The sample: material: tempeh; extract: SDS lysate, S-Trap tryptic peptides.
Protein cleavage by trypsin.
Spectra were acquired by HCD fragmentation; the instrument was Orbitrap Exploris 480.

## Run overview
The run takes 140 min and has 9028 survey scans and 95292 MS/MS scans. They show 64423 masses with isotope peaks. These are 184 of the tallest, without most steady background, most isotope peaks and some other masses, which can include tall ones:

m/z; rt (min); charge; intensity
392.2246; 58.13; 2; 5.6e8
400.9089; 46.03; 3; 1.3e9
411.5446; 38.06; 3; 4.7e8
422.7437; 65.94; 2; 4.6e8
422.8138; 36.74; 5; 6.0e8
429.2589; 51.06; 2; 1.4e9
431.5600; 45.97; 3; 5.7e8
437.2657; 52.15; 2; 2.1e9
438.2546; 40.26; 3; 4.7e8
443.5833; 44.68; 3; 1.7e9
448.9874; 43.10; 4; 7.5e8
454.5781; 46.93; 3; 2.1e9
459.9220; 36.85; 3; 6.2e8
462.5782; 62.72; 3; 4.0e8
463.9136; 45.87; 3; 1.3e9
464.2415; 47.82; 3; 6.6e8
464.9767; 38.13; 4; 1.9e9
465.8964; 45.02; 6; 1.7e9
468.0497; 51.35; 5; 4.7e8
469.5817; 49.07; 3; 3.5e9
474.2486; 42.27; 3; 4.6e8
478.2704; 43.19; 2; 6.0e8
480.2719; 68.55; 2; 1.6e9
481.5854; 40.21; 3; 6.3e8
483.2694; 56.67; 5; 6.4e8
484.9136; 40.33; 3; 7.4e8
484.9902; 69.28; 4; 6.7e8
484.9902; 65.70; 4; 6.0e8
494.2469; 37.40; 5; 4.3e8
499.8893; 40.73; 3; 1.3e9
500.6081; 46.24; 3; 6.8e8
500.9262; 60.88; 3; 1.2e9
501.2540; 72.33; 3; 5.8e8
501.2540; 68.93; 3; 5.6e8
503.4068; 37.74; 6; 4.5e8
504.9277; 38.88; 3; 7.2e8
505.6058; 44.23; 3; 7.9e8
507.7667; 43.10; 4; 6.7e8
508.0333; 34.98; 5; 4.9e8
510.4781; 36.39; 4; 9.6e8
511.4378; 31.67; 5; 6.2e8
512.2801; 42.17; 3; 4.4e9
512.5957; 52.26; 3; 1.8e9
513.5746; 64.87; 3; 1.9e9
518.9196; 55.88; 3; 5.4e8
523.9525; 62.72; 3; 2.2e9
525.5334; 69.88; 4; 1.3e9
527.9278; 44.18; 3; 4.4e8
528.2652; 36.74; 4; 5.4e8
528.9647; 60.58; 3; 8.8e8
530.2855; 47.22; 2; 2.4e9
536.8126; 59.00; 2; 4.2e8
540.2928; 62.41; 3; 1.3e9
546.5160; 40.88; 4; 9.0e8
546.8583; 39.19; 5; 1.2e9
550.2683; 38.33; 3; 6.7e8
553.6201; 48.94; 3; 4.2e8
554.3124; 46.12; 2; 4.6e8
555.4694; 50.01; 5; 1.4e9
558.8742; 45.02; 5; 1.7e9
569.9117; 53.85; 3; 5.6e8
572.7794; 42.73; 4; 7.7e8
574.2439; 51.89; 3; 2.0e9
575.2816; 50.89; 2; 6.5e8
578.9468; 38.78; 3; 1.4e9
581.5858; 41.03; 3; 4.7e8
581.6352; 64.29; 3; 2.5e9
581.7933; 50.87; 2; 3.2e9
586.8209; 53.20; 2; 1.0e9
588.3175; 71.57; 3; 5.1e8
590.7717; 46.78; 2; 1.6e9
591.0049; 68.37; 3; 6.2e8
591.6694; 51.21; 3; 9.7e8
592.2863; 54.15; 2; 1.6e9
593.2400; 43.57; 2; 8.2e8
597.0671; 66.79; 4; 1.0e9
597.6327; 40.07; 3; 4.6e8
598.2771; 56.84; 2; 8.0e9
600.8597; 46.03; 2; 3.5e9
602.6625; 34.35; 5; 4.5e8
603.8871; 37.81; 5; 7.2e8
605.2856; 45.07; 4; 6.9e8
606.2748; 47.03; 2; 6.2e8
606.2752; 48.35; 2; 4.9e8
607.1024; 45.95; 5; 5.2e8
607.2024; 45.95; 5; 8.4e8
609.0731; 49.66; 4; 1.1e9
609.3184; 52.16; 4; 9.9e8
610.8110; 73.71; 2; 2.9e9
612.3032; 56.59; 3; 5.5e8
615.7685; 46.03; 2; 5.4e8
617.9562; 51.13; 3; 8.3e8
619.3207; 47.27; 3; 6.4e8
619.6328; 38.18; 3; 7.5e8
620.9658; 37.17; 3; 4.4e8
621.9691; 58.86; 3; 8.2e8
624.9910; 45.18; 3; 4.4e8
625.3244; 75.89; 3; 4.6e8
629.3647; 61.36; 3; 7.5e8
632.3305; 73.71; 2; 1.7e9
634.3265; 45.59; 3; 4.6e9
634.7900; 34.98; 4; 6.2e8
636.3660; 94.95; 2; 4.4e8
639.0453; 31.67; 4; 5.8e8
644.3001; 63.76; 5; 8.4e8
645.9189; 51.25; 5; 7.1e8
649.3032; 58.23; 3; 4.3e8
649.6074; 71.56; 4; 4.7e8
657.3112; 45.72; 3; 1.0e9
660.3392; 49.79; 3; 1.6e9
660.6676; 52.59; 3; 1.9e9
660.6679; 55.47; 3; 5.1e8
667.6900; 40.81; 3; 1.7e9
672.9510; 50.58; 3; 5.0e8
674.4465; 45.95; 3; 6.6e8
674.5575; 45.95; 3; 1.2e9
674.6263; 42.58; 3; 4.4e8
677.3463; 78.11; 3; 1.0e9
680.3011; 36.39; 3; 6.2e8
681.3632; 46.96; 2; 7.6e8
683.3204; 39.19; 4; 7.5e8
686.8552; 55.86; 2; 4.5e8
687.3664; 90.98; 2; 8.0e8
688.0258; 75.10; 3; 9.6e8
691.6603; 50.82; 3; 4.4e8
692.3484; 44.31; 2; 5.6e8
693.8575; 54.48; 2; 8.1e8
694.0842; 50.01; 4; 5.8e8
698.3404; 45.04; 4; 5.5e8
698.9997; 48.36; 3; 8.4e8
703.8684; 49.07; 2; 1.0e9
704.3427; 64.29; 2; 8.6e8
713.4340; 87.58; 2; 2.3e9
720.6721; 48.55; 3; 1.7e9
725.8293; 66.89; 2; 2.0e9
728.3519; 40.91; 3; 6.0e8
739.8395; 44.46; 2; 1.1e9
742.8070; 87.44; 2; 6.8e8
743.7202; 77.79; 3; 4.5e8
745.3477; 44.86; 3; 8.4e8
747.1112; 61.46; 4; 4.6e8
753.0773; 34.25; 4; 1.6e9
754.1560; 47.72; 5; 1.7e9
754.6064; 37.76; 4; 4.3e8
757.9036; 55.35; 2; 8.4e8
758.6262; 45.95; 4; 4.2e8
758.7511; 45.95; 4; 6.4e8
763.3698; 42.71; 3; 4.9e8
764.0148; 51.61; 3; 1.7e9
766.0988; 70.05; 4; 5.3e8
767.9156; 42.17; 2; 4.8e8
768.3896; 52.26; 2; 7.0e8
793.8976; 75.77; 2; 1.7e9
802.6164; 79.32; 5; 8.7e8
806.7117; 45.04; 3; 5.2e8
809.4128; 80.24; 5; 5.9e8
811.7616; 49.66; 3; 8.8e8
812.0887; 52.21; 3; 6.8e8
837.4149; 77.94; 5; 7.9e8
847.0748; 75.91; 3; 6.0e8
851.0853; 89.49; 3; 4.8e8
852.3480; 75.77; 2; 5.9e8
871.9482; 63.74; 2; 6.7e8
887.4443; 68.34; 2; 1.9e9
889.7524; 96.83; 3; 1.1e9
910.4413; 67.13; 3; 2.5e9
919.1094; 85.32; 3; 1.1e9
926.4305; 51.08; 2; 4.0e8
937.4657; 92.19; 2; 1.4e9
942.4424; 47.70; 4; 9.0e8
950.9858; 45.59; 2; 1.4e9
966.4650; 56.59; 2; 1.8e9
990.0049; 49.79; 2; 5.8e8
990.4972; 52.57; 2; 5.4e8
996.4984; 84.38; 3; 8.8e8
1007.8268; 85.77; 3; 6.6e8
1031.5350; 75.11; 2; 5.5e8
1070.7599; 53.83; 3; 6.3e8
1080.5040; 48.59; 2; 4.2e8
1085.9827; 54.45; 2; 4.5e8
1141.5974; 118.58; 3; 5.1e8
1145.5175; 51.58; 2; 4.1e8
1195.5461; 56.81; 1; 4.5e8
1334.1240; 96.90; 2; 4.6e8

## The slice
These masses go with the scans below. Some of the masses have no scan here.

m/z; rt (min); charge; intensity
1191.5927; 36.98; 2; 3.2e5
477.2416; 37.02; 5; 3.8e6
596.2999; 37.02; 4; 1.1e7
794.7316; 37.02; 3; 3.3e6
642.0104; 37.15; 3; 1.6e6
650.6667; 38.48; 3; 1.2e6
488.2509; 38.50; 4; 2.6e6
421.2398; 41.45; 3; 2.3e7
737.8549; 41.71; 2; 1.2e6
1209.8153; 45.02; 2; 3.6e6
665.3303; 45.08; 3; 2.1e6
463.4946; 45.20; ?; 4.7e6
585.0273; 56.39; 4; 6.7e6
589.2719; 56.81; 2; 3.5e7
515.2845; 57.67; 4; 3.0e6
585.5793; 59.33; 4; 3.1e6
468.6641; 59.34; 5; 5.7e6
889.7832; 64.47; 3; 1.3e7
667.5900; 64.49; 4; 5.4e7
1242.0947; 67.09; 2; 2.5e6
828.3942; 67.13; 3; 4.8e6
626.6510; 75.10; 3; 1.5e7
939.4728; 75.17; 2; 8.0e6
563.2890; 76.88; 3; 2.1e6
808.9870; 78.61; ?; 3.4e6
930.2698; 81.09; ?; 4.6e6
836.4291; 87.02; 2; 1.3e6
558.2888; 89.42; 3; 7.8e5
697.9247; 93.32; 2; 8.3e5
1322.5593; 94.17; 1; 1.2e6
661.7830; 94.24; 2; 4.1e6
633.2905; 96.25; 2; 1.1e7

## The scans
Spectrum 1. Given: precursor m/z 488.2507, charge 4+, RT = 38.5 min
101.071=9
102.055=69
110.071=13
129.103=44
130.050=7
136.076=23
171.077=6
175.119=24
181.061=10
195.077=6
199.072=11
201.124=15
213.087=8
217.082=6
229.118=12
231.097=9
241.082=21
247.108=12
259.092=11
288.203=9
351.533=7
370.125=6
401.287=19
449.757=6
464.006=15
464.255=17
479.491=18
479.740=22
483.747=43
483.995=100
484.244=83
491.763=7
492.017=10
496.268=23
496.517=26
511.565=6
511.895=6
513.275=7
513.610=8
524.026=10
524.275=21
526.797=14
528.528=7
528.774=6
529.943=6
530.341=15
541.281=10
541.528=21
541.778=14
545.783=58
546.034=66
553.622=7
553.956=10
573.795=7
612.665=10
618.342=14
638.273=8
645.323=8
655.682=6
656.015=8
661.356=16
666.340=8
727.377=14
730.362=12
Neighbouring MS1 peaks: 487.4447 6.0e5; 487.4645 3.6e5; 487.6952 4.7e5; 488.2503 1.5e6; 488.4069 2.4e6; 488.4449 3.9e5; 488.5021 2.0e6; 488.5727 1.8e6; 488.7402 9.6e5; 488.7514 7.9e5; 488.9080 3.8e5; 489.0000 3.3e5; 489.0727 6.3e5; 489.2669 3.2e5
Suggested sequence: QYAKEYDHQEKELIR
How sure: high, 99%
Peak assignments:
m/z 101.071: a1
m/z 102.055: imm(E)
m/z 110.071: imm(H)
m/z 136.076: imm(Y)
m/z 175.119: y1
m/z 288.203: y2
m/z 351.533: y8^3+
m/z 401.287: y3
m/z 449.757: y7-NH3^2+
m/z 483.747: precursor-H2O^4+
m/z 483.995: precursor-NH3^4+
m/z 484.244: precursor-NH3^4+ isotope
m/z 526.797: y8^2+
m/z 529.943: y12^3+
m/z 553.622: y13^3+
m/z 553.956: y13^3+ isotope
m/z 638.273: b10-NH3^2+
m/z 730.362: y11^2+

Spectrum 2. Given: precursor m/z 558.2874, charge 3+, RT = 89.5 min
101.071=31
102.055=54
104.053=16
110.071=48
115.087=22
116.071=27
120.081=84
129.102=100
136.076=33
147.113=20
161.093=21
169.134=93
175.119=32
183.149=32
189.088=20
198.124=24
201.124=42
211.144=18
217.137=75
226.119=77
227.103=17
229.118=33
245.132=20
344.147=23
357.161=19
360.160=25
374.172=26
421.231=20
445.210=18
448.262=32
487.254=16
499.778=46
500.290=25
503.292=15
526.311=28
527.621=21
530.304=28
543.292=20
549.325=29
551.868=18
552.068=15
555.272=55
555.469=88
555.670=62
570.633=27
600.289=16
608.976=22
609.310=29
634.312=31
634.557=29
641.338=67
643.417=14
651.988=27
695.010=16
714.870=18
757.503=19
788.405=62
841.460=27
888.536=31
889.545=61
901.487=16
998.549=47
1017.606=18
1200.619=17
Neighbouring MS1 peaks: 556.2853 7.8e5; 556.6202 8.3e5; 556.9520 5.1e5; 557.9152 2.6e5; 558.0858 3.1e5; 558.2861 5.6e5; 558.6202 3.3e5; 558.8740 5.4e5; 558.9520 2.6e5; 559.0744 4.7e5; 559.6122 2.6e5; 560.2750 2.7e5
Suggested sequence: LMDLDSPLFN(+0.98)TLHR
How sure: high, 99%
Peak assignments:
m/z 104.053: imm(M)
m/z 110.071: imm(H)
m/z 120.081: imm(F)
m/z 175.119: y1
m/z 217.137: a2
m/z 245.132: b2
m/z 344.147: internal DLD
m/z 360.160: b3
m/z 499.778: y8^2+
m/z 526.311: y4
m/z 543.292: y9^2+
m/z 641.338: y5
m/z 714.870: y12^2+
m/z 788.405: y6
m/z 901.487: y7
m/z 998.549: y8
m/z 1200.619: y10

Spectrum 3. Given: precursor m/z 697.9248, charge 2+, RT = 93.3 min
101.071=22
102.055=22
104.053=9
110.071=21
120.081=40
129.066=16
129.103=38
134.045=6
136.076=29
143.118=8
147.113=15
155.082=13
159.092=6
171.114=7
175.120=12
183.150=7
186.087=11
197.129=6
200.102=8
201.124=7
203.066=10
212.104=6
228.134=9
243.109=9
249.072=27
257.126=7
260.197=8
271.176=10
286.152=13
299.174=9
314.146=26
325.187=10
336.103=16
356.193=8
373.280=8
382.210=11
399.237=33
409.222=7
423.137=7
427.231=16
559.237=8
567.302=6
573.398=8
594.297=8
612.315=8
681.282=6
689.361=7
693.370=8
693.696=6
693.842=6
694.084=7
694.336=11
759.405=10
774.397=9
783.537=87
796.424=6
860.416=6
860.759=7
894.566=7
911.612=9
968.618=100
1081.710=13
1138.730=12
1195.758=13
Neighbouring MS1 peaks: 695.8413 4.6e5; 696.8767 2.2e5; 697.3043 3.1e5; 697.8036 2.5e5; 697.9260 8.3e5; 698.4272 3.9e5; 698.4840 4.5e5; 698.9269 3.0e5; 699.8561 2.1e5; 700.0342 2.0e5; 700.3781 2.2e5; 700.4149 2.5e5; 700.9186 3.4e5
Suggested sequence: GAAGGIGQPLSLLIK
How sure: high, 99%
Peak assignments:
m/z 101.071: a2
m/z 129.066: b2
m/z 129.103: y1-H2O
m/z 143.118: internal GI-CO
m/z 147.113: y1
m/z 171.114: internal GI
m/z 186.087: internal GQ
m/z 200.102: b3
m/z 201.124: internal LS
m/z 228.134: internal GGI
m/z 257.126: b4
m/z 260.197: y2
m/z 286.152: a5
m/z 299.174: internal IGQ
m/z 314.146: b5
m/z 356.193: internal GIGQ
m/z 373.280: y3
m/z 399.237: a6
m/z 409.222: b6-H2O
m/z 427.231: b6
m/z 573.398: y5
m/z 594.297: b8-H2O
m/z 612.315: b8
m/z 783.537: y7
m/z 894.566: y8-NH3
m/z 968.618: y9
m/z 1081.710: y10
m/z 1138.730: y11
m/z 1195.758: y12

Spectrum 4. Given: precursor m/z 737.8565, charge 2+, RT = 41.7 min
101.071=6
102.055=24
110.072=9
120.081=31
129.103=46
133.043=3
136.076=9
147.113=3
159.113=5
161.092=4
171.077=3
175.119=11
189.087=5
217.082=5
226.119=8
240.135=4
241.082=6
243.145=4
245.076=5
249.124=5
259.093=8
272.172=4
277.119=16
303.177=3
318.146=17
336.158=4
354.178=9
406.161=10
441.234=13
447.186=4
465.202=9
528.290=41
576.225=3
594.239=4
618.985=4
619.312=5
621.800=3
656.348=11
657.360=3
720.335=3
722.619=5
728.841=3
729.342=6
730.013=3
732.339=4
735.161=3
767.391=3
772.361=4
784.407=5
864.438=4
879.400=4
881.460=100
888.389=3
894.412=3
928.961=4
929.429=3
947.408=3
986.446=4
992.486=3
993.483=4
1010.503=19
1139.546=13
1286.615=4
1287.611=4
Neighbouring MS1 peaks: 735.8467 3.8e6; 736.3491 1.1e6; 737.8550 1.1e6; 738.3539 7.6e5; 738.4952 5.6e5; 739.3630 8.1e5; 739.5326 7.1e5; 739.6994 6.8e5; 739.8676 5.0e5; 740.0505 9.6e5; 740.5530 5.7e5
Suggested sequence: STFEEPQQPQQR
How sure: high, 99%
Peak assignments:
m/z 101.071: imm(Q)
m/z 102.055: imm(E)
m/z 120.081: imm(F)
m/z 161.092: a2
m/z 171.077: b2-H2O
m/z 175.119: y1
m/z 189.087: b2
m/z 226.119: internal PQ
m/z 241.082: internal EE-H2O
m/z 249.124: internal TF
m/z 259.093: internal EE
m/z 277.119: internal FE
m/z 303.177: y2
m/z 318.146: b3-H2O
m/z 336.158: b3
m/z 354.178: internal PQQ
m/z 406.161: internal FEE
m/z 441.234: y7^2+
m/z 447.186: b4-H2O
m/z 465.202: b4
m/z 528.290: y4
m/z 594.239: b5
m/z 656.348: y5
m/z 728.841: precursor-H2O^2+
m/z 729.342: precursor-NH3^2+
m/z 784.407: y6
m/z 864.438: y7-NH3
m/z 881.460: y7
m/z 947.408: b8
m/z 992.486: y8-H2O
m/z 993.483: y8-NH3
m/z 1010.503: y8
m/z 1139.546: y9
m/z 1286.615: y10
m/z 1287.611: y10 isotope

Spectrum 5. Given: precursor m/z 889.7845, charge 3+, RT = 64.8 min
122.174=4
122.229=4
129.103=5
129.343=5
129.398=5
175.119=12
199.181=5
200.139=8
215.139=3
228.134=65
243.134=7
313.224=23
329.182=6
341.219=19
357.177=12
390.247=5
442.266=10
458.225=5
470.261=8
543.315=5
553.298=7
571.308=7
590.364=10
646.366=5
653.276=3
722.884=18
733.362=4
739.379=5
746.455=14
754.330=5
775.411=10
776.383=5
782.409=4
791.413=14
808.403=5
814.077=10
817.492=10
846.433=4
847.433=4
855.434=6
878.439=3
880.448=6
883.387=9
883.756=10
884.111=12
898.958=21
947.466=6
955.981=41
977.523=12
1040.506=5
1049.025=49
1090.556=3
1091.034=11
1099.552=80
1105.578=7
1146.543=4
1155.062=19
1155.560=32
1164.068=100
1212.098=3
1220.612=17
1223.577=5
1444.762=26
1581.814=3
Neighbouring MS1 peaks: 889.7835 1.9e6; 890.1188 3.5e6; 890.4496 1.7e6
Suggested sequence: GGLIETWNSQHPELQC(+57.02)AGVTVSKR
How sure: high, 99%
Peak assignments:
m/z 175.119: y1
m/z 200.139: a3
m/z 215.139: internal IE-CO
m/z 228.134: b3
m/z 243.134: internal IE
m/z 313.224: a4
m/z 329.182: internal AGVT
m/z 341.219: b4
m/z 390.247: y3
m/z 442.266: a5
m/z 470.261: b5
m/z 543.315: a6
m/z 553.298: y10^2+
m/z 571.308: b6
m/z 590.364: y5
m/z 722.884: y13^2+
m/z 739.379: b7-H2O
m/z 746.455: y7
m/z 782.409: y14-H2O^2+
m/z 791.413: y14^2+
m/z 814.077: y21^3+
m/z 817.492: y8
m/z 846.433: y15-H2O^2+
m/z 855.434: y15^2+
m/z 884.111: precursor-NH3^3+
m/z 898.958: y16^2+
m/z 947.466: y17-NH3^2+
m/z 955.981: y17^2+
m/z 977.523: y9
m/z 1040.506: y18-NH3^2+
m/z 1049.025: y18^2+
m/z 1091.034: y19-NH3^2+
m/z 1099.552: y19^2+
m/z 1105.578: y10
m/z 1155.062: y20-H2O^2+
m/z 1155.560: y20-NH3^2+
m/z 1164.068: y20^2+
m/z 1212.098: y21-NH3^2+
m/z 1220.612: y21^2+
m/z 1223.577: b11
m/z 1444.762: y13
m/z 1581.814: y14

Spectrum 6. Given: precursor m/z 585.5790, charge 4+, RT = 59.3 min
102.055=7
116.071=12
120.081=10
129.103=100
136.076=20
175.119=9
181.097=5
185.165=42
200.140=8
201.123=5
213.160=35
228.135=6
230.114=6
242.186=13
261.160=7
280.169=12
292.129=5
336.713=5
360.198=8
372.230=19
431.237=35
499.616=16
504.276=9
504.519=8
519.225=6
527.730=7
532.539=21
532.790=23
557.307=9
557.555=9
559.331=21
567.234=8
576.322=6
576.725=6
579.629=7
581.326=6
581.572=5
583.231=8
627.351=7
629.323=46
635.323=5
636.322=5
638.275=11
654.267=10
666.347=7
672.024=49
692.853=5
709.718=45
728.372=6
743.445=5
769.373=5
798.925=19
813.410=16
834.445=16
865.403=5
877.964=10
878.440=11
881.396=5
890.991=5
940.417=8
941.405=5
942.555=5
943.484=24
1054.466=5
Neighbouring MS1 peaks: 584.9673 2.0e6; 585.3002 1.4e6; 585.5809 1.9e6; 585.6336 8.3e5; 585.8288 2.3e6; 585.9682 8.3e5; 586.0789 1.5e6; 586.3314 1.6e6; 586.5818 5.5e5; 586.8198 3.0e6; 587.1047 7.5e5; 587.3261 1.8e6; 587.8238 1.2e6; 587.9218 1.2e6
Suggested sequence: LVIKMEESRPGAVADALKAANR
How sure: high, 99%
Peak assignments:
m/z 102.055: imm(E)
m/z 175.119: y1
m/z 185.165: a2
m/z 200.140: internal KA
m/z 213.160: b2
m/z 228.135: internal GAV
m/z 242.186: internal IK
m/z 280.169: y5^2+
m/z 336.713: y6^2+
m/z 360.198: y3
m/z 372.230: y7^2+
m/z 431.237: y4
m/z 499.616: y15^3+
m/z 532.539: y20^4+
m/z 532.790: y20^4+ isotope
m/z 557.307: y21^4+
m/z 557.555: y21^4+ isotope
m/z 559.331: y5
m/z 581.326: precursor-NH3^4+
m/z 581.572: precursor-NH3^4+ isotope
m/z 627.351: y13^2+
m/z 629.323: y18^3+
m/z 672.024: y19^3+
m/z 709.718: y20^3+
m/z 798.925: b15^2+
m/z 834.445: b16^2+
m/z 877.964: y17^2+
m/z 890.991: b17^2+
m/z 943.484: y18^2+

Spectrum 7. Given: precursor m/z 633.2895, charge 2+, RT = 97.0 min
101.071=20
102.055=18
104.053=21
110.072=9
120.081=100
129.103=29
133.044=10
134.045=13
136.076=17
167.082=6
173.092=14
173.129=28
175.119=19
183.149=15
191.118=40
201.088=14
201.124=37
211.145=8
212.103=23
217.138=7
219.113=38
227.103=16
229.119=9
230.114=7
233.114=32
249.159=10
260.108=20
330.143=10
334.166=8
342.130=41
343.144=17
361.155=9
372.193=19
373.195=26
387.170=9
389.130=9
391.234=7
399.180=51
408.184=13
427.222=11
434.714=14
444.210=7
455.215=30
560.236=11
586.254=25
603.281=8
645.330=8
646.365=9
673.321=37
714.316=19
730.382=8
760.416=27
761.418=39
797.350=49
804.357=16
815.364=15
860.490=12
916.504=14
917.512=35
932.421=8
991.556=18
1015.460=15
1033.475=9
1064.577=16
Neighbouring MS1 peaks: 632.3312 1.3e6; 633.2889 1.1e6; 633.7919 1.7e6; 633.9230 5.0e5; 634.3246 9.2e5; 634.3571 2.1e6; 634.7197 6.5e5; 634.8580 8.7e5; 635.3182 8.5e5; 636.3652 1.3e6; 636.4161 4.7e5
Suggested sequence: FAPEDIMQTVD
How sure: high, 99%
Peak assignments:
m/z 101.071: imm(Q)
m/z 102.055: imm(E)
m/z 104.053: imm(M)
m/z 120.081: imm(F)
m/z 134.045: y1
m/z 191.118: a2
m/z 219.113: b2
m/z 233.114: y2
m/z 334.166: y3
m/z 342.130: internal PED
m/z 343.144: internal MQT-H2O
m/z 361.155: internal MQT
m/z 444.210: y4-H2O
m/z 455.215: internal PEDI
m/z 560.236: b5
m/z 586.254: internal PEDIM
m/z 645.330: a6
m/z 673.321: b6
m/z 714.316: internal PEDIMQ
m/z 804.357: b7
m/z 932.421: b8
m/z 1015.460: b9-H2O
m/z 1033.475: b9

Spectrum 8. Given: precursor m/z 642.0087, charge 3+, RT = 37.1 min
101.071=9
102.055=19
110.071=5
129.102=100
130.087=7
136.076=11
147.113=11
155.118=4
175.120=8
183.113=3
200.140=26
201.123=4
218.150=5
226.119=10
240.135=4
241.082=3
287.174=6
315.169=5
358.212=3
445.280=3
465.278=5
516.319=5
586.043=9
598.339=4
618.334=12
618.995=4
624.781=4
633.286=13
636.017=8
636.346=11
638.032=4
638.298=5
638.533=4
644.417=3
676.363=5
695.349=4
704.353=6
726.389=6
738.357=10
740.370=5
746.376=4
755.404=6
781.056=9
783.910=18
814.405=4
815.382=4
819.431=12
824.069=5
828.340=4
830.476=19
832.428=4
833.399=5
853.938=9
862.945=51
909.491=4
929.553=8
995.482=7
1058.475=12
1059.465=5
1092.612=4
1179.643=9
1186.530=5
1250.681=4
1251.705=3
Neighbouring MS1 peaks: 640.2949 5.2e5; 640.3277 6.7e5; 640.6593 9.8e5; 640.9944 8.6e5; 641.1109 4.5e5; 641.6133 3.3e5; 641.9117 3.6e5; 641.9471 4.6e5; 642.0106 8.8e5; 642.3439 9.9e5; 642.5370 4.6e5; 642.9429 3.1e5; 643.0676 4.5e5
Suggested sequence: AKSAGGTTASYVGEKAVQAK
How sure: high, 99%
Peak assignments:
m/z 101.071: imm(Q)
m/z 102.055: imm(E)
m/z 129.102: y1-H2O
m/z 130.087: y1-NH3
m/z 136.076: imm(Y)
m/z 147.113: y1
m/z 183.113: b2-NH3
m/z 200.140: b2
m/z 201.123: y2-NH3
m/z 218.150: y2
m/z 287.174: b3
m/z 315.169: internal GEK
m/z 358.212: b4
m/z 445.280: y4
m/z 465.278: y9^2+
m/z 516.319: y5
m/z 618.334: y19^3+
m/z 636.017: precursor-H2O^3+
m/z 636.346: precursor-NH3^3+
m/z 644.417: y6
m/z 676.363: y13^2+
m/z 740.370: b16^2+
m/z 755.404: y15^2+
m/z 783.910: y16^2+
m/z 814.405: b10-H2O
m/z 815.382: b10-NH3
m/z 819.431: y17^2+
m/z 830.476: y8
m/z 832.428: b10
m/z 853.938: b18^2+
m/z 862.945: y18^2+
m/z 929.553: y9
m/z 995.482: b11
m/z 1092.612: y10
m/z 1179.643: y11
m/z 1250.681: y12

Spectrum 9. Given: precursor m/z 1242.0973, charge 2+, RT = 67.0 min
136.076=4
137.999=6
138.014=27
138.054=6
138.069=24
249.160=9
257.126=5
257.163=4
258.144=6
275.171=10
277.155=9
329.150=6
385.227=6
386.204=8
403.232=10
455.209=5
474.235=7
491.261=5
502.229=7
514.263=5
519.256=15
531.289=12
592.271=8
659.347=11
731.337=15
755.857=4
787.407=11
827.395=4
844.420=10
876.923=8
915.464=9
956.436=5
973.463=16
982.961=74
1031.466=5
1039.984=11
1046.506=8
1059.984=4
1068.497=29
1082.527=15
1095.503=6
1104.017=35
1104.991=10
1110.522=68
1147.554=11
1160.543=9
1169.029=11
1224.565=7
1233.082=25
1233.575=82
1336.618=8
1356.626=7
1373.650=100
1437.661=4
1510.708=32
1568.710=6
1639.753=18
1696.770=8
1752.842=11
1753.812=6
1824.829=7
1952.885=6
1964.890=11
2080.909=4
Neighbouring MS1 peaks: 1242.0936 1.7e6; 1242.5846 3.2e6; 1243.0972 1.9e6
Suggested sequence: YLAGNPDIEHPETMQQQQQQK
How sure: fairly high, 90%
Peak assignments:
m/z 136.076: imm(Y)
m/z 249.160: a2
m/z 257.126: internal QQ
m/z 257.163: y2-H2O
m/z 258.144: y2-NH3
m/z 275.171: y2
m/z 277.155: b2
m/z 386.204: y3-NH3
m/z 403.232: y3
m/z 491.261: a5
m/z 502.229: b5-NH3
m/z 514.263: y4-NH3
m/z 519.256: b5
m/z 531.289: y4
m/z 592.271: internal PDIEH
m/z 659.347: y5
m/z 731.337: b7
m/z 755.857: y12^2+
m/z 787.407: y6
m/z 827.395: b8-NH3
m/z 844.420: b8
m/z 876.923: y14^2+
m/z 915.464: y7
m/z 956.436: b9-NH3
m/z 973.463: b9
m/z 982.961: y16^2+
m/z 1031.466: y17-NH3^2+
m/z 1039.984: y17^2+
m/z 1046.506: y8
m/z 1059.984: y18-NH3^2+
m/z 1068.497: y18^2+
m/z 1082.527: a10
m/z 1095.503: y19-NH3^2+
m/z 1104.017: y19^2+
m/z 1110.522: b10
m/z 1147.554: y9
m/z 1160.543: y20^2+
m/z 1169.029: b20^2+
m/z 1233.082: precursor-H2O^2+
m/z 1233.575: precursor-NH3^2+
m/z 1336.618: b12
m/z 1356.626: y11-NH3
m/z 1373.650: y11
m/z 1437.661: b13
m/z 1510.708: y12
m/z 1568.710: b14
m/z 1639.753: y13
m/z 1696.770: b15
m/z 1752.842: y14
m/z 1824.829: b16
m/z 1952.885: b17

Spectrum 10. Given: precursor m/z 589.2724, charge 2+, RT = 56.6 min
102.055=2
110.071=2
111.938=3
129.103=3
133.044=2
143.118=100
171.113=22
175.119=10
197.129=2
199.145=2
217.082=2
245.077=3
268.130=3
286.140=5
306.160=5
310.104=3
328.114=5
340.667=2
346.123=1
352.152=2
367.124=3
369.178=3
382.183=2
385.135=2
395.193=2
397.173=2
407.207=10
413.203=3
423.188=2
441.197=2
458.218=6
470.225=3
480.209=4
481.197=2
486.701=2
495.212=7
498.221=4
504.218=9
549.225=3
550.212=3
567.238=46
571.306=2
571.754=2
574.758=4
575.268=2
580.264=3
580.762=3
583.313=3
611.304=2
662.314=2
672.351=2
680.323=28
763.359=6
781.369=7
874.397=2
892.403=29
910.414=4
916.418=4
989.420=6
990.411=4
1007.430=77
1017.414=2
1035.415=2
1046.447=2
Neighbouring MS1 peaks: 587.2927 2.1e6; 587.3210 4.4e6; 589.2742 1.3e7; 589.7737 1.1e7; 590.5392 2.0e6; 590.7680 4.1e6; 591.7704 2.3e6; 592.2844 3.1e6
Suggested sequence: unassigned

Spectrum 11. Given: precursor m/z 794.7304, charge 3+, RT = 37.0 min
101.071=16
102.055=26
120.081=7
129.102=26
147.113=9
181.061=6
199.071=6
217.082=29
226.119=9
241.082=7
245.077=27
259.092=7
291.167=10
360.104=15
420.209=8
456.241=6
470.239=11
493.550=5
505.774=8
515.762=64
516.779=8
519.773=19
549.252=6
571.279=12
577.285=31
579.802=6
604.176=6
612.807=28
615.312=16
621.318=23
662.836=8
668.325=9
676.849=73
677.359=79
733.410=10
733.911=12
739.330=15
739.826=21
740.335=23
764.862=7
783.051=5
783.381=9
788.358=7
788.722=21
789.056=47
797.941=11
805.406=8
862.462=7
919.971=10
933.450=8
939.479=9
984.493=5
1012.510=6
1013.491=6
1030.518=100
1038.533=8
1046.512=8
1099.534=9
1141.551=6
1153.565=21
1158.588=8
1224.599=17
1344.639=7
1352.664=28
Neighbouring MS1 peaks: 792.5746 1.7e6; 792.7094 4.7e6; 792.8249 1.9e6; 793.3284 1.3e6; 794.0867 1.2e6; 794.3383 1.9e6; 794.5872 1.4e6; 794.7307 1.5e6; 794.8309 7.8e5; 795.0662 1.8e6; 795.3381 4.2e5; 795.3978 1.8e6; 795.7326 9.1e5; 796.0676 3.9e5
Suggested sequence: KQRESYFVDAQPQQKEEGSK
How sure: high, 99%
Peak assignments:
m/z 101.071: imm(Q)
m/z 102.055: imm(E)
m/z 120.081: b2-H2O^2+
m/z 129.102: y1-H2O
m/z 147.113: y1
m/z 199.071: internal ES-H2O
m/z 217.082: internal ES
m/z 226.119: internal QP
m/z 241.082: internal EE-H2O
m/z 259.092: internal EE
m/z 291.167: y3
m/z 420.209: y4
m/z 470.239: b7^2+
m/z 515.762: y9^2+
m/z 519.773: b8^2+
m/z 549.252: y5
m/z 571.279: y10-NH3^2+
m/z 577.285: b9^2+
m/z 612.807: b10^2+
m/z 615.312: y11^2+
m/z 668.325: b11-NH3^2+
m/z 788.722: precursor-H2O^3+
m/z 789.056: precursor-NH3^3+
m/z 805.406: y7
m/z 1012.510: y9-H2O
m/z 1013.491: y9-NH3
m/z 1030.518: y9
m/z 1038.533: b8
m/z 1046.512: b17^2+
m/z 1141.551: y10-NH3
m/z 1153.565: b9
m/z 1224.599: b10
m/z 1344.639: y12
m/z 1352.664: b11

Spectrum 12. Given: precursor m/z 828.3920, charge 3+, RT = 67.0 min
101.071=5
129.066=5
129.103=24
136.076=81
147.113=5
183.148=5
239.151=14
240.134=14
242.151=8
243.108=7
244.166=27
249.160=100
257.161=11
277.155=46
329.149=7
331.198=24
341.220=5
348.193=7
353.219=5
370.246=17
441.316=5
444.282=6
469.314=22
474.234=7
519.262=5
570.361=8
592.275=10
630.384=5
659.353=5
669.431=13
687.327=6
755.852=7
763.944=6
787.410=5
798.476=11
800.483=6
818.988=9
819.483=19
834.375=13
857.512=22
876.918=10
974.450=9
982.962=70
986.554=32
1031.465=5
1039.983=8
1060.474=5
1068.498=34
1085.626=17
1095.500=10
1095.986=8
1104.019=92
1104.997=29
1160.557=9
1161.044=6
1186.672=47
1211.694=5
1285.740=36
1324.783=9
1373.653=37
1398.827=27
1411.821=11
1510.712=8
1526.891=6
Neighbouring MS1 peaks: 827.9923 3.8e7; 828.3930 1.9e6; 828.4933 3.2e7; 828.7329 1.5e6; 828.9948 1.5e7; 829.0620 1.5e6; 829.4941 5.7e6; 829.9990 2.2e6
The same neutral mass as scan 9, at another charge and at about the same time. Shared peaks include scan 9's y12, y12^2+, y14^2+, y16^2+, y17^2+, y18^2+, y19^2+ and y20^2+.
Suggested sequence: YLAGNPDIEHPETMQQQQQQK
How sure: high, 99%
Peak assignments:
m/z 101.071: imm(Q)
m/z 129.066: internal AG
m/z 129.103: y1-H2O
m/z 136.076: imm(Y)
m/z 147.113: y1
m/z 242.151: internal LAG
m/z 243.108: internal AGN
m/z 249.160: a2
m/z 257.161: y2-H2O
m/z 277.155: b2
m/z 348.193: b3
m/z 519.262: b5
m/z 592.275: internal PDIEH
m/z 659.353: y5
m/z 687.327: y11^2+
m/z 755.852: y12^2+
m/z 787.410: y6
m/z 876.918: y14^2+
m/z 974.450: y16-NH3^2+
m/z 982.962: y16^2+
m/z 1031.465: y17-NH3^2+
m/z 1039.983: y17^2+
m/z 1068.498: y18^2+
m/z 1095.500: y19-NH3^2+
m/z 1095.986: b19-H2O^2+
m/z 1104.019: y19^2+
m/z 1104.997: b19^2+
m/z 1160.557: y20^2+
m/z 1373.653: y11
m/z 1510.712: y12

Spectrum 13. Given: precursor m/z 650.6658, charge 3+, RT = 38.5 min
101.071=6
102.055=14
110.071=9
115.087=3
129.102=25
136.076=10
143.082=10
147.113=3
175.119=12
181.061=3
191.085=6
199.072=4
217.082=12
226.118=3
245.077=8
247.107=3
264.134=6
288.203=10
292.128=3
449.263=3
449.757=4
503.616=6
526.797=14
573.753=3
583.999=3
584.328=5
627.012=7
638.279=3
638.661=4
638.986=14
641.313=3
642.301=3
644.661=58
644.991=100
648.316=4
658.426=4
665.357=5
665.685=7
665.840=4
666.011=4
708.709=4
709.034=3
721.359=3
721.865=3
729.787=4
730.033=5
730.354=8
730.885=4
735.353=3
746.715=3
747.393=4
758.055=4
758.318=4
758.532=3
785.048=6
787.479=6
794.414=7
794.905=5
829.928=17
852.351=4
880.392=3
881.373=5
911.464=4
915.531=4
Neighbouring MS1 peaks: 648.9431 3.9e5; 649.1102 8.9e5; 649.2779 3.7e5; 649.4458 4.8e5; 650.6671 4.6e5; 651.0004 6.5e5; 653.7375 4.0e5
Same neutral mass as scan 1, in a different charge state and at about the same time. Recurring here: scan 1's y1, y2, y8^2+ and y11^2+.
Suggested sequence: QYAKEYDHQEKELIR
How sure: high, 99%
Peak assignments:
m/z 101.071: a1
m/z 102.055: imm(E)
m/z 110.071: imm(H)
m/z 136.076: imm(Y)
m/z 175.119: y1
m/z 264.134: a2
m/z 288.203: y2
m/z 292.128: b2
m/z 449.263: y7-H2O^2+
m/z 449.757: y7-NH3^2+
m/z 526.797: y8^2+
m/z 573.753: b9-NH3^2+
m/z 638.279: b10-NH3^2+
m/z 644.661: precursor-H2O^3+
m/z 644.991: precursor-NH3^3+
m/z 658.426: y5
m/z 665.840: y10^2+
m/z 721.359: y11-H2O^2+
m/z 721.865: y11-H2O^2+ isotope
m/z 730.354: y11^2+
m/z 787.479: y6
m/z 794.414: y12^2+
m/z 829.928: y13^2+
m/z 880.392: b7-H2O
m/z 881.373: b7-NH3
m/z 911.464: y14^2+
m/z 915.531: y7

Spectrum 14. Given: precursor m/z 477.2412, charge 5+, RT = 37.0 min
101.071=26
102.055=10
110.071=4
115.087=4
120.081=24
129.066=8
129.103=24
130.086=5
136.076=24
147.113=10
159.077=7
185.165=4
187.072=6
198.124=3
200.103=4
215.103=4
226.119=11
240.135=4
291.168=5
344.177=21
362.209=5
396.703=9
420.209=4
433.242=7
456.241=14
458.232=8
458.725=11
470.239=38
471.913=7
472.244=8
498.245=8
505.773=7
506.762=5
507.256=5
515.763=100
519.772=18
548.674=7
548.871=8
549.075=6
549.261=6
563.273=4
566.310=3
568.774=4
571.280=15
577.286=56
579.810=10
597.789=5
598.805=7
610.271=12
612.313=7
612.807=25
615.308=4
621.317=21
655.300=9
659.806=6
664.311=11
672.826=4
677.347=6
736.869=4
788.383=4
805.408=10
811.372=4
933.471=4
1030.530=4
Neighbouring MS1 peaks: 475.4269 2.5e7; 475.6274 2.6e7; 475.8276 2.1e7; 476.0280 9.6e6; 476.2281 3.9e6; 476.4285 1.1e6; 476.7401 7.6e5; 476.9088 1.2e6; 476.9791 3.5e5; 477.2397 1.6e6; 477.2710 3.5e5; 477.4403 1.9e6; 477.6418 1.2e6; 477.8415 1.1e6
The same neutral mass as scan 11, at another charge and at about the same time. Recurring here: that scan's b10^2+, y1, y3, y4, y7, y9, y9^2+ and y11^2+.
Suggested sequence: KQRESYFVDAQPQQKEEGSK
How sure: high, 99%
Peak assignments:
m/z 101.071: imm(Q)
m/z 102.055: imm(E)
m/z 120.081: b2-H2O^2+
m/z 129.103: y1-H2O
m/z 130.086: y1-NH3
m/z 136.076: imm(Y)
m/z 147.113: y1
m/z 159.077: internal DA-CO
m/z 187.072: internal DA
m/z 198.124: internal QP-CO
m/z 200.103: internal AQ
m/z 215.103: internal VD
m/z 226.119: internal QP
m/z 240.135: b2-NH3
m/z 291.168: y3
m/z 344.177: y9^3+
m/z 396.703: b6^2+
m/z 420.209: y4
m/z 458.232: y8-H2O^2+
m/z 458.725: y8-NH3^2+
m/z 470.239: b7^2+
m/z 506.762: y9-H2O^2+
m/z 507.256: y9-NH3^2+
m/z 515.763: y9^2+
m/z 519.772: b8^2+
m/z 568.774: b9-NH3^2+
m/z 571.280: y10-NH3^2+
m/z 577.286: b9^2+
m/z 612.313: b5-NH3
m/z 612.807: b10^2+
m/z 615.308: y11^2+
m/z 664.311: y12-NH3^2+
m/z 672.826: y12^2+
m/z 677.347: y6
m/z 788.383: y7-NH3
m/z 805.408: y7
m/z 933.471: y8
m/z 1030.530: y9

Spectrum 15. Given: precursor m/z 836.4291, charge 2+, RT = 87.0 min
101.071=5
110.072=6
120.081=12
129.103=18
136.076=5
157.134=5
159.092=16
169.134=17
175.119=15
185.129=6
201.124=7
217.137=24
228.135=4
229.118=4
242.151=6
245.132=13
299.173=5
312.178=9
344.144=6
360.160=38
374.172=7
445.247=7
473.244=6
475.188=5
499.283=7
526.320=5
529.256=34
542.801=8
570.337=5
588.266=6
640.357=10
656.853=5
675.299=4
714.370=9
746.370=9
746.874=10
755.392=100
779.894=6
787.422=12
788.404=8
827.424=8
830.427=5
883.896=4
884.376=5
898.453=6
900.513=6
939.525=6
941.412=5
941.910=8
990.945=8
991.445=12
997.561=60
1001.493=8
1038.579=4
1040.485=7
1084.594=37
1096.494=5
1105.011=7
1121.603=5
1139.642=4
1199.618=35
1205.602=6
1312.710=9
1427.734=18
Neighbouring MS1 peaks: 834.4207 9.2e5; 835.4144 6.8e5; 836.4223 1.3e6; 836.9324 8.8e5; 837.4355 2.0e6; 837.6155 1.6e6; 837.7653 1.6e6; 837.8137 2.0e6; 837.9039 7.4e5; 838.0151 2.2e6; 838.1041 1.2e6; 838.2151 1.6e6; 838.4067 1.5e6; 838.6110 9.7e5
Compared with scan 2, the neutral mass is about 1.00 Da lighter. The peaks in common include scan 2's b2, b3, y1 and y4. Shifted by that mass, divided by the ion's charge: that scan's y6 to 787.422, y8 to 997.561, y8^2+ to 499.283, y9^2+ to 542.801, y10 to 1199.618.
Suggested sequence: LMDLDSPLFNTLHR
How sure: high, 99%
Peak assignments:
m/z 110.072: imm(H)
m/z 120.081: imm(F)
m/z 175.119: y1
m/z 201.124: internal DL-CO
m/z 217.137: a2
m/z 229.118: internal DL
m/z 245.132: b2
m/z 312.178: y2
m/z 344.144: internal DLD
m/z 360.160: b3
m/z 445.247: a4
m/z 473.244: b4
m/z 475.188: internal MDLD
m/z 499.283: y8^2+
m/z 526.320: y4
m/z 542.801: y9^2+
m/z 588.266: b5
m/z 640.357: y5
m/z 656.853: y11^2+
m/z 675.299: b6
m/z 714.370: y12^2+
m/z 779.894: y13^2+
m/z 787.422: y6
m/z 827.424: precursor-H2O^2+
m/z 900.513: y7
m/z 997.561: y8
m/z 1084.594: y9
m/z 1199.618: y10
m/z 1312.710: y11
m/z 1427.734: y12

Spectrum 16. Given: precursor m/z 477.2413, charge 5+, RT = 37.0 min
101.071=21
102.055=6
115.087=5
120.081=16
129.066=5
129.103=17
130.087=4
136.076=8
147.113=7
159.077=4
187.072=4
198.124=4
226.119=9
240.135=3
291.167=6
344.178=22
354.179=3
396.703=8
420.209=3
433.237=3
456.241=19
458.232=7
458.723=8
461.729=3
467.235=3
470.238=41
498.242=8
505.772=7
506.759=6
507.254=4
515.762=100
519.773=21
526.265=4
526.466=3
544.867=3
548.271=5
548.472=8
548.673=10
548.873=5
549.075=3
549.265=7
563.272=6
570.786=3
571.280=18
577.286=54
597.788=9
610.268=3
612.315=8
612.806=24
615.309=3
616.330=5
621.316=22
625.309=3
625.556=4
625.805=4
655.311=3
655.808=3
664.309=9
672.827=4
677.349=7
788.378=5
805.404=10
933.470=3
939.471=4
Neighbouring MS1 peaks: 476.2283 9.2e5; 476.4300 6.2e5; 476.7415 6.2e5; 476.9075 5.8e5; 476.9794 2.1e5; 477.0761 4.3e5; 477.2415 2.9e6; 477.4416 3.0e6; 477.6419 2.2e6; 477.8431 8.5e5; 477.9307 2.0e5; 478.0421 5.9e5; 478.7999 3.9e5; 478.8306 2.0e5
The same precursor as scan 14 and at about the same time. Recurring here: that scan's y4, y6, y7, y8, y9^2+, y9^3+, y11^2+ and y12^2+.
Suggested sequence: KQRESYFVDAQPQQKEEGSK
How sure: high, 99%
Peak assignments:
m/z 101.071: imm(Q)
m/z 102.055: imm(E)
m/z 120.081: b2-H2O^2+
m/z 129.103: y1-H2O
m/z 130.087: y1-NH3
m/z 136.076: imm(Y)
m/z 147.113: y1
m/z 159.077: internal DA-CO
m/z 187.072: internal DA
m/z 198.124: internal QP-CO
m/z 226.119: internal QP
m/z 240.135: b2-NH3
m/z 291.167: y3
m/z 344.178: y9^3+
m/z 354.179: internal QPQ
m/z 396.703: b6^2+
m/z 420.209: y4
m/z 458.232: y8-H2O^2+
m/z 458.723: y8-NH3^2+
m/z 461.729: b7-NH3^2+
m/z 467.235: y8^2+
m/z 470.238: b7^2+
m/z 506.759: y9-H2O^2+
m/z 507.254: y9-NH3^2+
m/z 515.762: y9^2+
m/z 519.773: b8^2+
m/z 570.786: y10-H2O^2+
m/z 571.280: y10-NH3^2+
m/z 577.286: b9^2+
m/z 612.315: b5-NH3
m/z 612.806: b10^2+
m/z 615.309: y11^2+
m/z 664.309: y12-NH3^2+
m/z 672.827: y12^2+
m/z 677.349: y6
m/z 788.378: y7-NH3
m/z 805.404: y7
m/z 933.470: y8
m/z 939.471: b7

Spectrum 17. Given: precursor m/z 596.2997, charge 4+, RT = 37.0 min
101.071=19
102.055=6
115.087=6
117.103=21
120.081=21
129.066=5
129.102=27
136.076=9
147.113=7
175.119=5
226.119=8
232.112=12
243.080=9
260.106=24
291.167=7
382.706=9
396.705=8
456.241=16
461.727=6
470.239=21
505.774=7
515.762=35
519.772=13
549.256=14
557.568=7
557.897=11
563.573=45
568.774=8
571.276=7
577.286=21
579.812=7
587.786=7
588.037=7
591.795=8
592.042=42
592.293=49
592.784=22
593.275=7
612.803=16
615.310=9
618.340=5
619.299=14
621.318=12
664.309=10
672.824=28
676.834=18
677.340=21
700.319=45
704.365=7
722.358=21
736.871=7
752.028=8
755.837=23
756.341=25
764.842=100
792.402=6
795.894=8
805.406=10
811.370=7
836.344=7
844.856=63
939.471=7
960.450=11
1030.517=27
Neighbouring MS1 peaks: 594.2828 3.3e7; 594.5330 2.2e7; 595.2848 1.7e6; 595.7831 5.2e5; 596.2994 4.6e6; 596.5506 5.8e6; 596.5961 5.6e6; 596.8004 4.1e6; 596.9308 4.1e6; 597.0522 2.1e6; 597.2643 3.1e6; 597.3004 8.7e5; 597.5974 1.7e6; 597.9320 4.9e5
Same neutral mass as scan 14, at another charge and at about the same time. The peaks in common include scan 14's b10^2+, y1, y3, y7, y9, y9^2+, y11^2+ and y12^2+.
Suggested sequence: KQRESYFVDAQPQQKEEGSK
How sure: high, 99%
Peak assignments:
m/z 101.071: imm(Q)
m/z 102.055: imm(E)
m/z 120.081: b2-H2O^2+
m/z 129.102: y1-H2O
m/z 136.076: imm(Y)
m/z 147.113: y1
m/z 291.167: y3
m/z 396.705: b6^2+
m/z 461.727: b7-NH3^2+
m/z 470.239: b7^2+
m/z 515.762: y9^2+
m/z 519.772: b8^2+
m/z 549.256: y5
m/z 568.774: b9-NH3^2+
m/z 571.276: y10-NH3^2+
m/z 577.286: b9^2+
m/z 591.795: precursor-H2O^4+
m/z 592.042: precursor-NH3^4+
m/z 592.293: precursor-NH3^4+ isotope
m/z 612.803: b10^2+
m/z 615.310: y11^2+
m/z 664.309: y12-NH3^2+
m/z 672.824: y12^2+
m/z 676.834: b11^2+
m/z 677.340: b11^2+ isotope
m/z 722.358: y13^2+
m/z 752.028: y19^3+
m/z 792.402: b6
m/z 795.894: y14^2+
m/z 805.406: y7
m/z 939.471: b7
m/z 1030.517: y9

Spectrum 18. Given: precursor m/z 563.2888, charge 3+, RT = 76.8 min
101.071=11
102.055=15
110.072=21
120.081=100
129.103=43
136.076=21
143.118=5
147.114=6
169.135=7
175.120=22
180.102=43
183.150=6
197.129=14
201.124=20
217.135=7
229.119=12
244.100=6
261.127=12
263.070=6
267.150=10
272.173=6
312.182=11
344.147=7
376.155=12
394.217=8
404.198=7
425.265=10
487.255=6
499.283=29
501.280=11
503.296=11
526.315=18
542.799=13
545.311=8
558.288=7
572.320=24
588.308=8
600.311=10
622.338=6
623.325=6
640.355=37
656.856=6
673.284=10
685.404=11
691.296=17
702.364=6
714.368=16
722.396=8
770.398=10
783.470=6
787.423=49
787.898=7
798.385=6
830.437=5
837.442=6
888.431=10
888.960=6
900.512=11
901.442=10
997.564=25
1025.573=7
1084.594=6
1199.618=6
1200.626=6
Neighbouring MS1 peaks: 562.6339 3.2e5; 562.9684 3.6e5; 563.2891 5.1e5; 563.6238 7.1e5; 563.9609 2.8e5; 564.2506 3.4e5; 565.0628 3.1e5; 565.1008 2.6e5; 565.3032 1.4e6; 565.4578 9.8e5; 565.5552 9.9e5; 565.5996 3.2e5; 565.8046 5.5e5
Relative to scan 15, this peptide measures about 16.00 Da heavier. Shared peaks include scan 15's y7, y8, y8^2+, y9, y9^2+, y10, y11^2+ and y12^2+. Moved by the same mass, divided by the ion's charge: scan 15's b2 to 261.127, b3 to 376.155, b6 to 691.296, y13^2+ to 787.898.
Suggested sequence: LM(+15.99)DLDSPLFNTLHR
How sure: high, 99%
Peak assignments:
m/z 110.072: imm(H)
m/z 120.081: imm(F)
m/z 175.120: y1
m/z 197.129: b2-CH4SO
m/z 201.124: internal DL-CO
m/z 229.119: internal DL
m/z 261.127: b2
m/z 263.070: internal M(+15.99)D
m/z 312.182: y2
m/z 344.147: internal DLD
m/z 376.155: b3
m/z 394.217: y6^2+
m/z 425.265: y3
m/z 499.283: y8^2+
m/z 526.315: y4
m/z 542.799: y9^2+
m/z 600.311: y10^2+
m/z 622.338: y5-H2O
m/z 623.325: y5-NH3
m/z 640.355: y5
m/z 656.856: y11^2+
m/z 673.284: b6-H2O
m/z 691.296: b6
m/z 714.368: y12^2+
m/z 770.398: y6-NH3
m/z 787.423: y6
m/z 787.898: y13^2+
m/z 837.442: b8-CH4SO
m/z 900.512: y7
m/z 901.442: b8
m/z 997.564: y8
m/z 1084.594: y9
m/z 1199.618: y10
m/z 1200.626: y10 isotope

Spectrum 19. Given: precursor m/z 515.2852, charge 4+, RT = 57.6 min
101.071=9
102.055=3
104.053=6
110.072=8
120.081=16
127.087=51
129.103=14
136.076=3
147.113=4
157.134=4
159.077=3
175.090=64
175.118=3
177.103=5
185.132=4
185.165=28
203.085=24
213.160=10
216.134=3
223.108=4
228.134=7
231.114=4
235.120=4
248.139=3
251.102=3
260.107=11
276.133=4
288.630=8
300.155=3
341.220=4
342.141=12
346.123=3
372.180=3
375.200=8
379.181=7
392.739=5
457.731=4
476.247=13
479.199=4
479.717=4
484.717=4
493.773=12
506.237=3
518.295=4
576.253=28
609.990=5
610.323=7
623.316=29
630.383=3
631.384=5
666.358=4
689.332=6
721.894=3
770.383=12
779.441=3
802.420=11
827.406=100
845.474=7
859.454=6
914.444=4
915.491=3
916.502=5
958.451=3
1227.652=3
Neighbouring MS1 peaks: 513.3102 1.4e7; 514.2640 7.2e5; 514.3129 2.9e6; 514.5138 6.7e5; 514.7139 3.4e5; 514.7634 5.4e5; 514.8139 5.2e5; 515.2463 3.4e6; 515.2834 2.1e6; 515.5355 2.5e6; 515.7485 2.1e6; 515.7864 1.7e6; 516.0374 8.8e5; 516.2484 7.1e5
Suggested sequence: IVQFQSKPNTILLPHHAD
How sure: high, 99%
Peak assignments:
m/z 101.071: imm(Q)
m/z 110.072: imm(H)
m/z 120.081: imm(F)
m/z 185.165: a2
m/z 213.160: b2
m/z 288.630: y5^2+
m/z 341.220: b3
m/z 342.141: y3
m/z 372.180: internal PHH
m/z 375.200: internal VQF
m/z 479.199: y4
m/z 576.253: y5
m/z 689.332: y6
m/z 721.894: y13^2+
m/z 802.420: y7
m/z 859.454: y15^2+
m/z 1227.652: y11

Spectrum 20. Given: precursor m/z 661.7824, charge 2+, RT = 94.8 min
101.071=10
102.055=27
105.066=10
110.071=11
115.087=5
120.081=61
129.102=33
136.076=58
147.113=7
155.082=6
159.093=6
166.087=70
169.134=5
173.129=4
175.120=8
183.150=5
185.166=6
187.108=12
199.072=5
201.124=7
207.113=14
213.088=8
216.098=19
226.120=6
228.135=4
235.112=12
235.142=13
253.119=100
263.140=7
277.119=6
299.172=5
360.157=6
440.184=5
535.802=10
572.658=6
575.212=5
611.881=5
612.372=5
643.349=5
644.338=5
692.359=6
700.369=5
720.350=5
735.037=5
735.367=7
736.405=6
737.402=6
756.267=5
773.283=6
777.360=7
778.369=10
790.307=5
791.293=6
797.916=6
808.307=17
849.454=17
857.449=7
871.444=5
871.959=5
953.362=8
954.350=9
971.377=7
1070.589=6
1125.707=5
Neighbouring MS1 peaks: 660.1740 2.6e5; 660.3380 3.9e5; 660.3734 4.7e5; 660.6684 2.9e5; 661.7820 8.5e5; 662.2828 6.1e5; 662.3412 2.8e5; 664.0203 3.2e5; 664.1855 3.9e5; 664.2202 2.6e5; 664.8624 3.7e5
Suggested sequence: SQSDNFEYVSF
How sure: high, 99%
Peak assignments:
m/z 101.071: imm(Q)
m/z 102.055: imm(E)
m/z 120.081: imm(F)
m/z 136.076: imm(Y)
m/z 166.087: y1
m/z 187.108: internal VS
m/z 199.072: b2-NH3
m/z 216.098: b2
m/z 235.142: internal YV-CO
m/z 253.119: y2
m/z 263.140: internal YV
m/z 277.119: internal FE
m/z 440.184: internal FEY
m/z 790.307: b7-H2O
m/z 791.293: b7-NH3
m/z 808.307: b7
m/z 953.362: b8-H2O
m/z 954.350: b8-NH3
m/z 971.377: b8

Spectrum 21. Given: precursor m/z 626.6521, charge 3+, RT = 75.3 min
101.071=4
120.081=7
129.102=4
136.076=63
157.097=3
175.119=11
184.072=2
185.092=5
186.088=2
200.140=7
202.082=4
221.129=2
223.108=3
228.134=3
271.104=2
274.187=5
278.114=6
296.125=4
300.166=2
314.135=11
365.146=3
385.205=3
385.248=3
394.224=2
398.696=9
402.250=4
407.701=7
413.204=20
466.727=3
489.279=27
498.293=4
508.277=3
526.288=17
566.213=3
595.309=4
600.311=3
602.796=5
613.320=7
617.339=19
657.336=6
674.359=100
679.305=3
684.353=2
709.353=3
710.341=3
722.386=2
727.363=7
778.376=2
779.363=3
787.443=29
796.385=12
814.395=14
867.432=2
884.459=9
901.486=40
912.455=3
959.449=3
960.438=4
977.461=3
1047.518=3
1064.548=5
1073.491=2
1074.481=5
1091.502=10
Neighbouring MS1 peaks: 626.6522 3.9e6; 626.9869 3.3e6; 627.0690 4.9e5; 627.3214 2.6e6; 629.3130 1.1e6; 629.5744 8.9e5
Suggested sequence: PSEVLSNSYNLGQSQVR
How sure: high, 99%
Peak assignments:
m/z 101.071: imm(Q)
m/z 136.076: imm(Y)
m/z 157.097: a2
m/z 175.119: y1
m/z 184.072: internal SN-H2O
m/z 185.092: b2
m/z 186.088: internal GQ
m/z 200.140: internal NL-CO
m/z 202.082: internal SN
m/z 228.134: internal NL
m/z 274.187: y2
m/z 278.114: internal YN
m/z 296.125: b3-H2O
m/z 300.166: y5-H2O^2+
m/z 314.135: b3
m/z 365.146: internal NSY
m/z 394.224: y7^2+
m/z 402.250: y3
m/z 413.204: b4
m/z 489.279: y4
m/z 498.293: a5
m/z 508.277: b5-H2O
m/z 526.288: b5
m/z 595.309: b6-H2O
m/z 600.311: y5-NH3
m/z 613.320: b6
m/z 617.339: y5
m/z 657.336: y6-NH3
m/z 674.359: y6
m/z 709.353: b7-H2O
m/z 710.341: b7-NH3
m/z 727.363: b7
m/z 787.443: y7
m/z 796.385: b8-H2O
m/z 814.395: b8
m/z 884.459: y8-NH3
m/z 901.486: y8
m/z 959.449: b9-H2O
m/z 960.438: b9-NH3
m/z 977.461: b9
m/z 1047.518: y9-NH3
m/z 1064.548: y9
m/z 1073.491: b10-H2O
m/z 1074.481: b10-NH3
m/z 1091.502: b10

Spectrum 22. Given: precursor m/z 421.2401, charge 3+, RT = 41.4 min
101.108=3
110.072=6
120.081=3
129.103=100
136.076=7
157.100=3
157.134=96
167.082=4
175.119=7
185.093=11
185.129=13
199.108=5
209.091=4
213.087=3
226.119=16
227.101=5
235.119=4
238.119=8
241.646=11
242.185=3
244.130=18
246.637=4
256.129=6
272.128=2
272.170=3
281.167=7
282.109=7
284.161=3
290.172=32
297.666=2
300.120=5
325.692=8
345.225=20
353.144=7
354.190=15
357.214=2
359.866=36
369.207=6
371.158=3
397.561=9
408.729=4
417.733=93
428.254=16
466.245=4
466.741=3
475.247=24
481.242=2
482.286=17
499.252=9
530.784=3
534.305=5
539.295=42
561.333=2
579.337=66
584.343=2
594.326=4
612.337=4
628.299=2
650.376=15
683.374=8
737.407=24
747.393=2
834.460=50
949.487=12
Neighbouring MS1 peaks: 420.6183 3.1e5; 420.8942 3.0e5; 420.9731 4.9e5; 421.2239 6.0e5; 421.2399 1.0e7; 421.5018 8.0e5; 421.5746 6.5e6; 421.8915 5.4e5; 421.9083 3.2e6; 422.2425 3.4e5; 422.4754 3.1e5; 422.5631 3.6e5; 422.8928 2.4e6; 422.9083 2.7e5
Suggested sequence: AIKDPSAPHGLR
How sure: high, 99%
Peak assignments:
m/z 101.108: imm(K)
m/z 110.072: imm(H)
m/z 157.134: a2
m/z 167.082: internal PS-H2O
m/z 175.119: y1
m/z 185.093: internal PS
m/z 185.129: b2
m/z 213.087: internal DP
m/z 235.119: internal PH
m/z 238.119: internal PSA-H2O
m/z 241.646: y4^2+
m/z 242.185: internal IK
m/z 244.130: internal KD
m/z 256.129: internal PSA
m/z 282.109: internal DPS-H2O
m/z 290.172: y5^2+
m/z 297.666: b6-H2O^2+
m/z 300.120: internal DPS
m/z 325.692: y6^2+
m/z 345.225: y3
m/z 357.214: internal IKD
m/z 359.866: y10^3+
m/z 369.207: y7^2+
m/z 371.158: internal DPSA
m/z 397.561: y11^3+
m/z 408.729: y8-H2O^2+
m/z 417.733: y8^2+
m/z 428.254: b4
m/z 466.245: y9-H2O^2+
m/z 475.247: y9^2+
m/z 482.286: y4
m/z 530.784: y10-NH3^2+
m/z 539.295: y10^2+
m/z 579.337: y5
m/z 584.343: a6
m/z 594.326: b6-H2O
m/z 612.337: b6
m/z 650.376: y6
m/z 683.374: b7
m/z 737.407: y7
m/z 834.460: y8
m/z 949.487: y9

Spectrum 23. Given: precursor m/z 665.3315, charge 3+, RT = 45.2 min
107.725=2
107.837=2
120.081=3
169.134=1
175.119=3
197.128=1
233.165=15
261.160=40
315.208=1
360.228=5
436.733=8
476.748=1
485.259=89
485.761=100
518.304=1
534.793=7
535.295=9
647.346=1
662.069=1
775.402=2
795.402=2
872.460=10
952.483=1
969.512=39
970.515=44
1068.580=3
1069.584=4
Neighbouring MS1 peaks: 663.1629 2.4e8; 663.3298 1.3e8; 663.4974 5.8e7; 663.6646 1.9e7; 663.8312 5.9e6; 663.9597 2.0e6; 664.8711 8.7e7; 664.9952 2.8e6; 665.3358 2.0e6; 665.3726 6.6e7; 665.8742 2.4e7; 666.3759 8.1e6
Suggested sequence: no reliable match

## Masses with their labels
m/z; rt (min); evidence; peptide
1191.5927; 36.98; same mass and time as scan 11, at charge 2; KQRESYFVDAQPQQKEEGSK
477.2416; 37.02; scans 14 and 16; KQRESYFVDAQPQQKEEGSK
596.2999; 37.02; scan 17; KQRESYFVDAQPQQKEEGSK
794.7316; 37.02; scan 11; KQRESYFVDAQPQQKEEGSK
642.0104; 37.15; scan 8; AKSAGGTTASYVGEKAVQAK
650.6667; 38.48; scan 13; QYAKEYDHQEKELIR
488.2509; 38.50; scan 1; QYAKEYDHQEKELIR
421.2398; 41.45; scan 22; AIKDPSAPHGLR
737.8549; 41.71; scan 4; STFEEPQQPQQR
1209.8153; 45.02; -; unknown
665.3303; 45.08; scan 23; unknown
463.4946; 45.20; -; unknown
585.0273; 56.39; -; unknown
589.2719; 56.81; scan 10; unknown
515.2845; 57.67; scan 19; IVQFQSKPNTILLPHHAD
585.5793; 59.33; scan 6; LVIKMEESRPGAVADALKAANR
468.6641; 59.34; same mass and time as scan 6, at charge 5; LVIKMEESRPGAVADALKAANR
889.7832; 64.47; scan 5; GGLIETWNSQHPELQC(+57.02)AGVTVSKR
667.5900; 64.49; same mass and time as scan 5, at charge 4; GGLIETWNSQHPELQC(+57.02)AGVTVSKR
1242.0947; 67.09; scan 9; YLAGNPDIEHPETMQQQQQQK
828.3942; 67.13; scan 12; YLAGNPDIEHPETMQQQQQQK
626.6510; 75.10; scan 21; PSEVLSNSYNLGQSQVR
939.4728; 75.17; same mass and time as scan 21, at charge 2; PSEVLSNSYNLGQSQVR
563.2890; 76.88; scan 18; LM(+15.99)DLDSPLFNTLHR
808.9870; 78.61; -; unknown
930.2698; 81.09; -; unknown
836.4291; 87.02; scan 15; LMDLDSPLFNTLHR
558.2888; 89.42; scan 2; LMDLDSPLFN(+0.98)TLHR
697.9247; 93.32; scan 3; GAAGGIGQPLSLLIK
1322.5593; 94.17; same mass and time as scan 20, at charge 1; SQSDNFEYVSF
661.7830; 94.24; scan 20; SQSDNFEYVSF
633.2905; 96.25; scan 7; FAPEDIMQTVD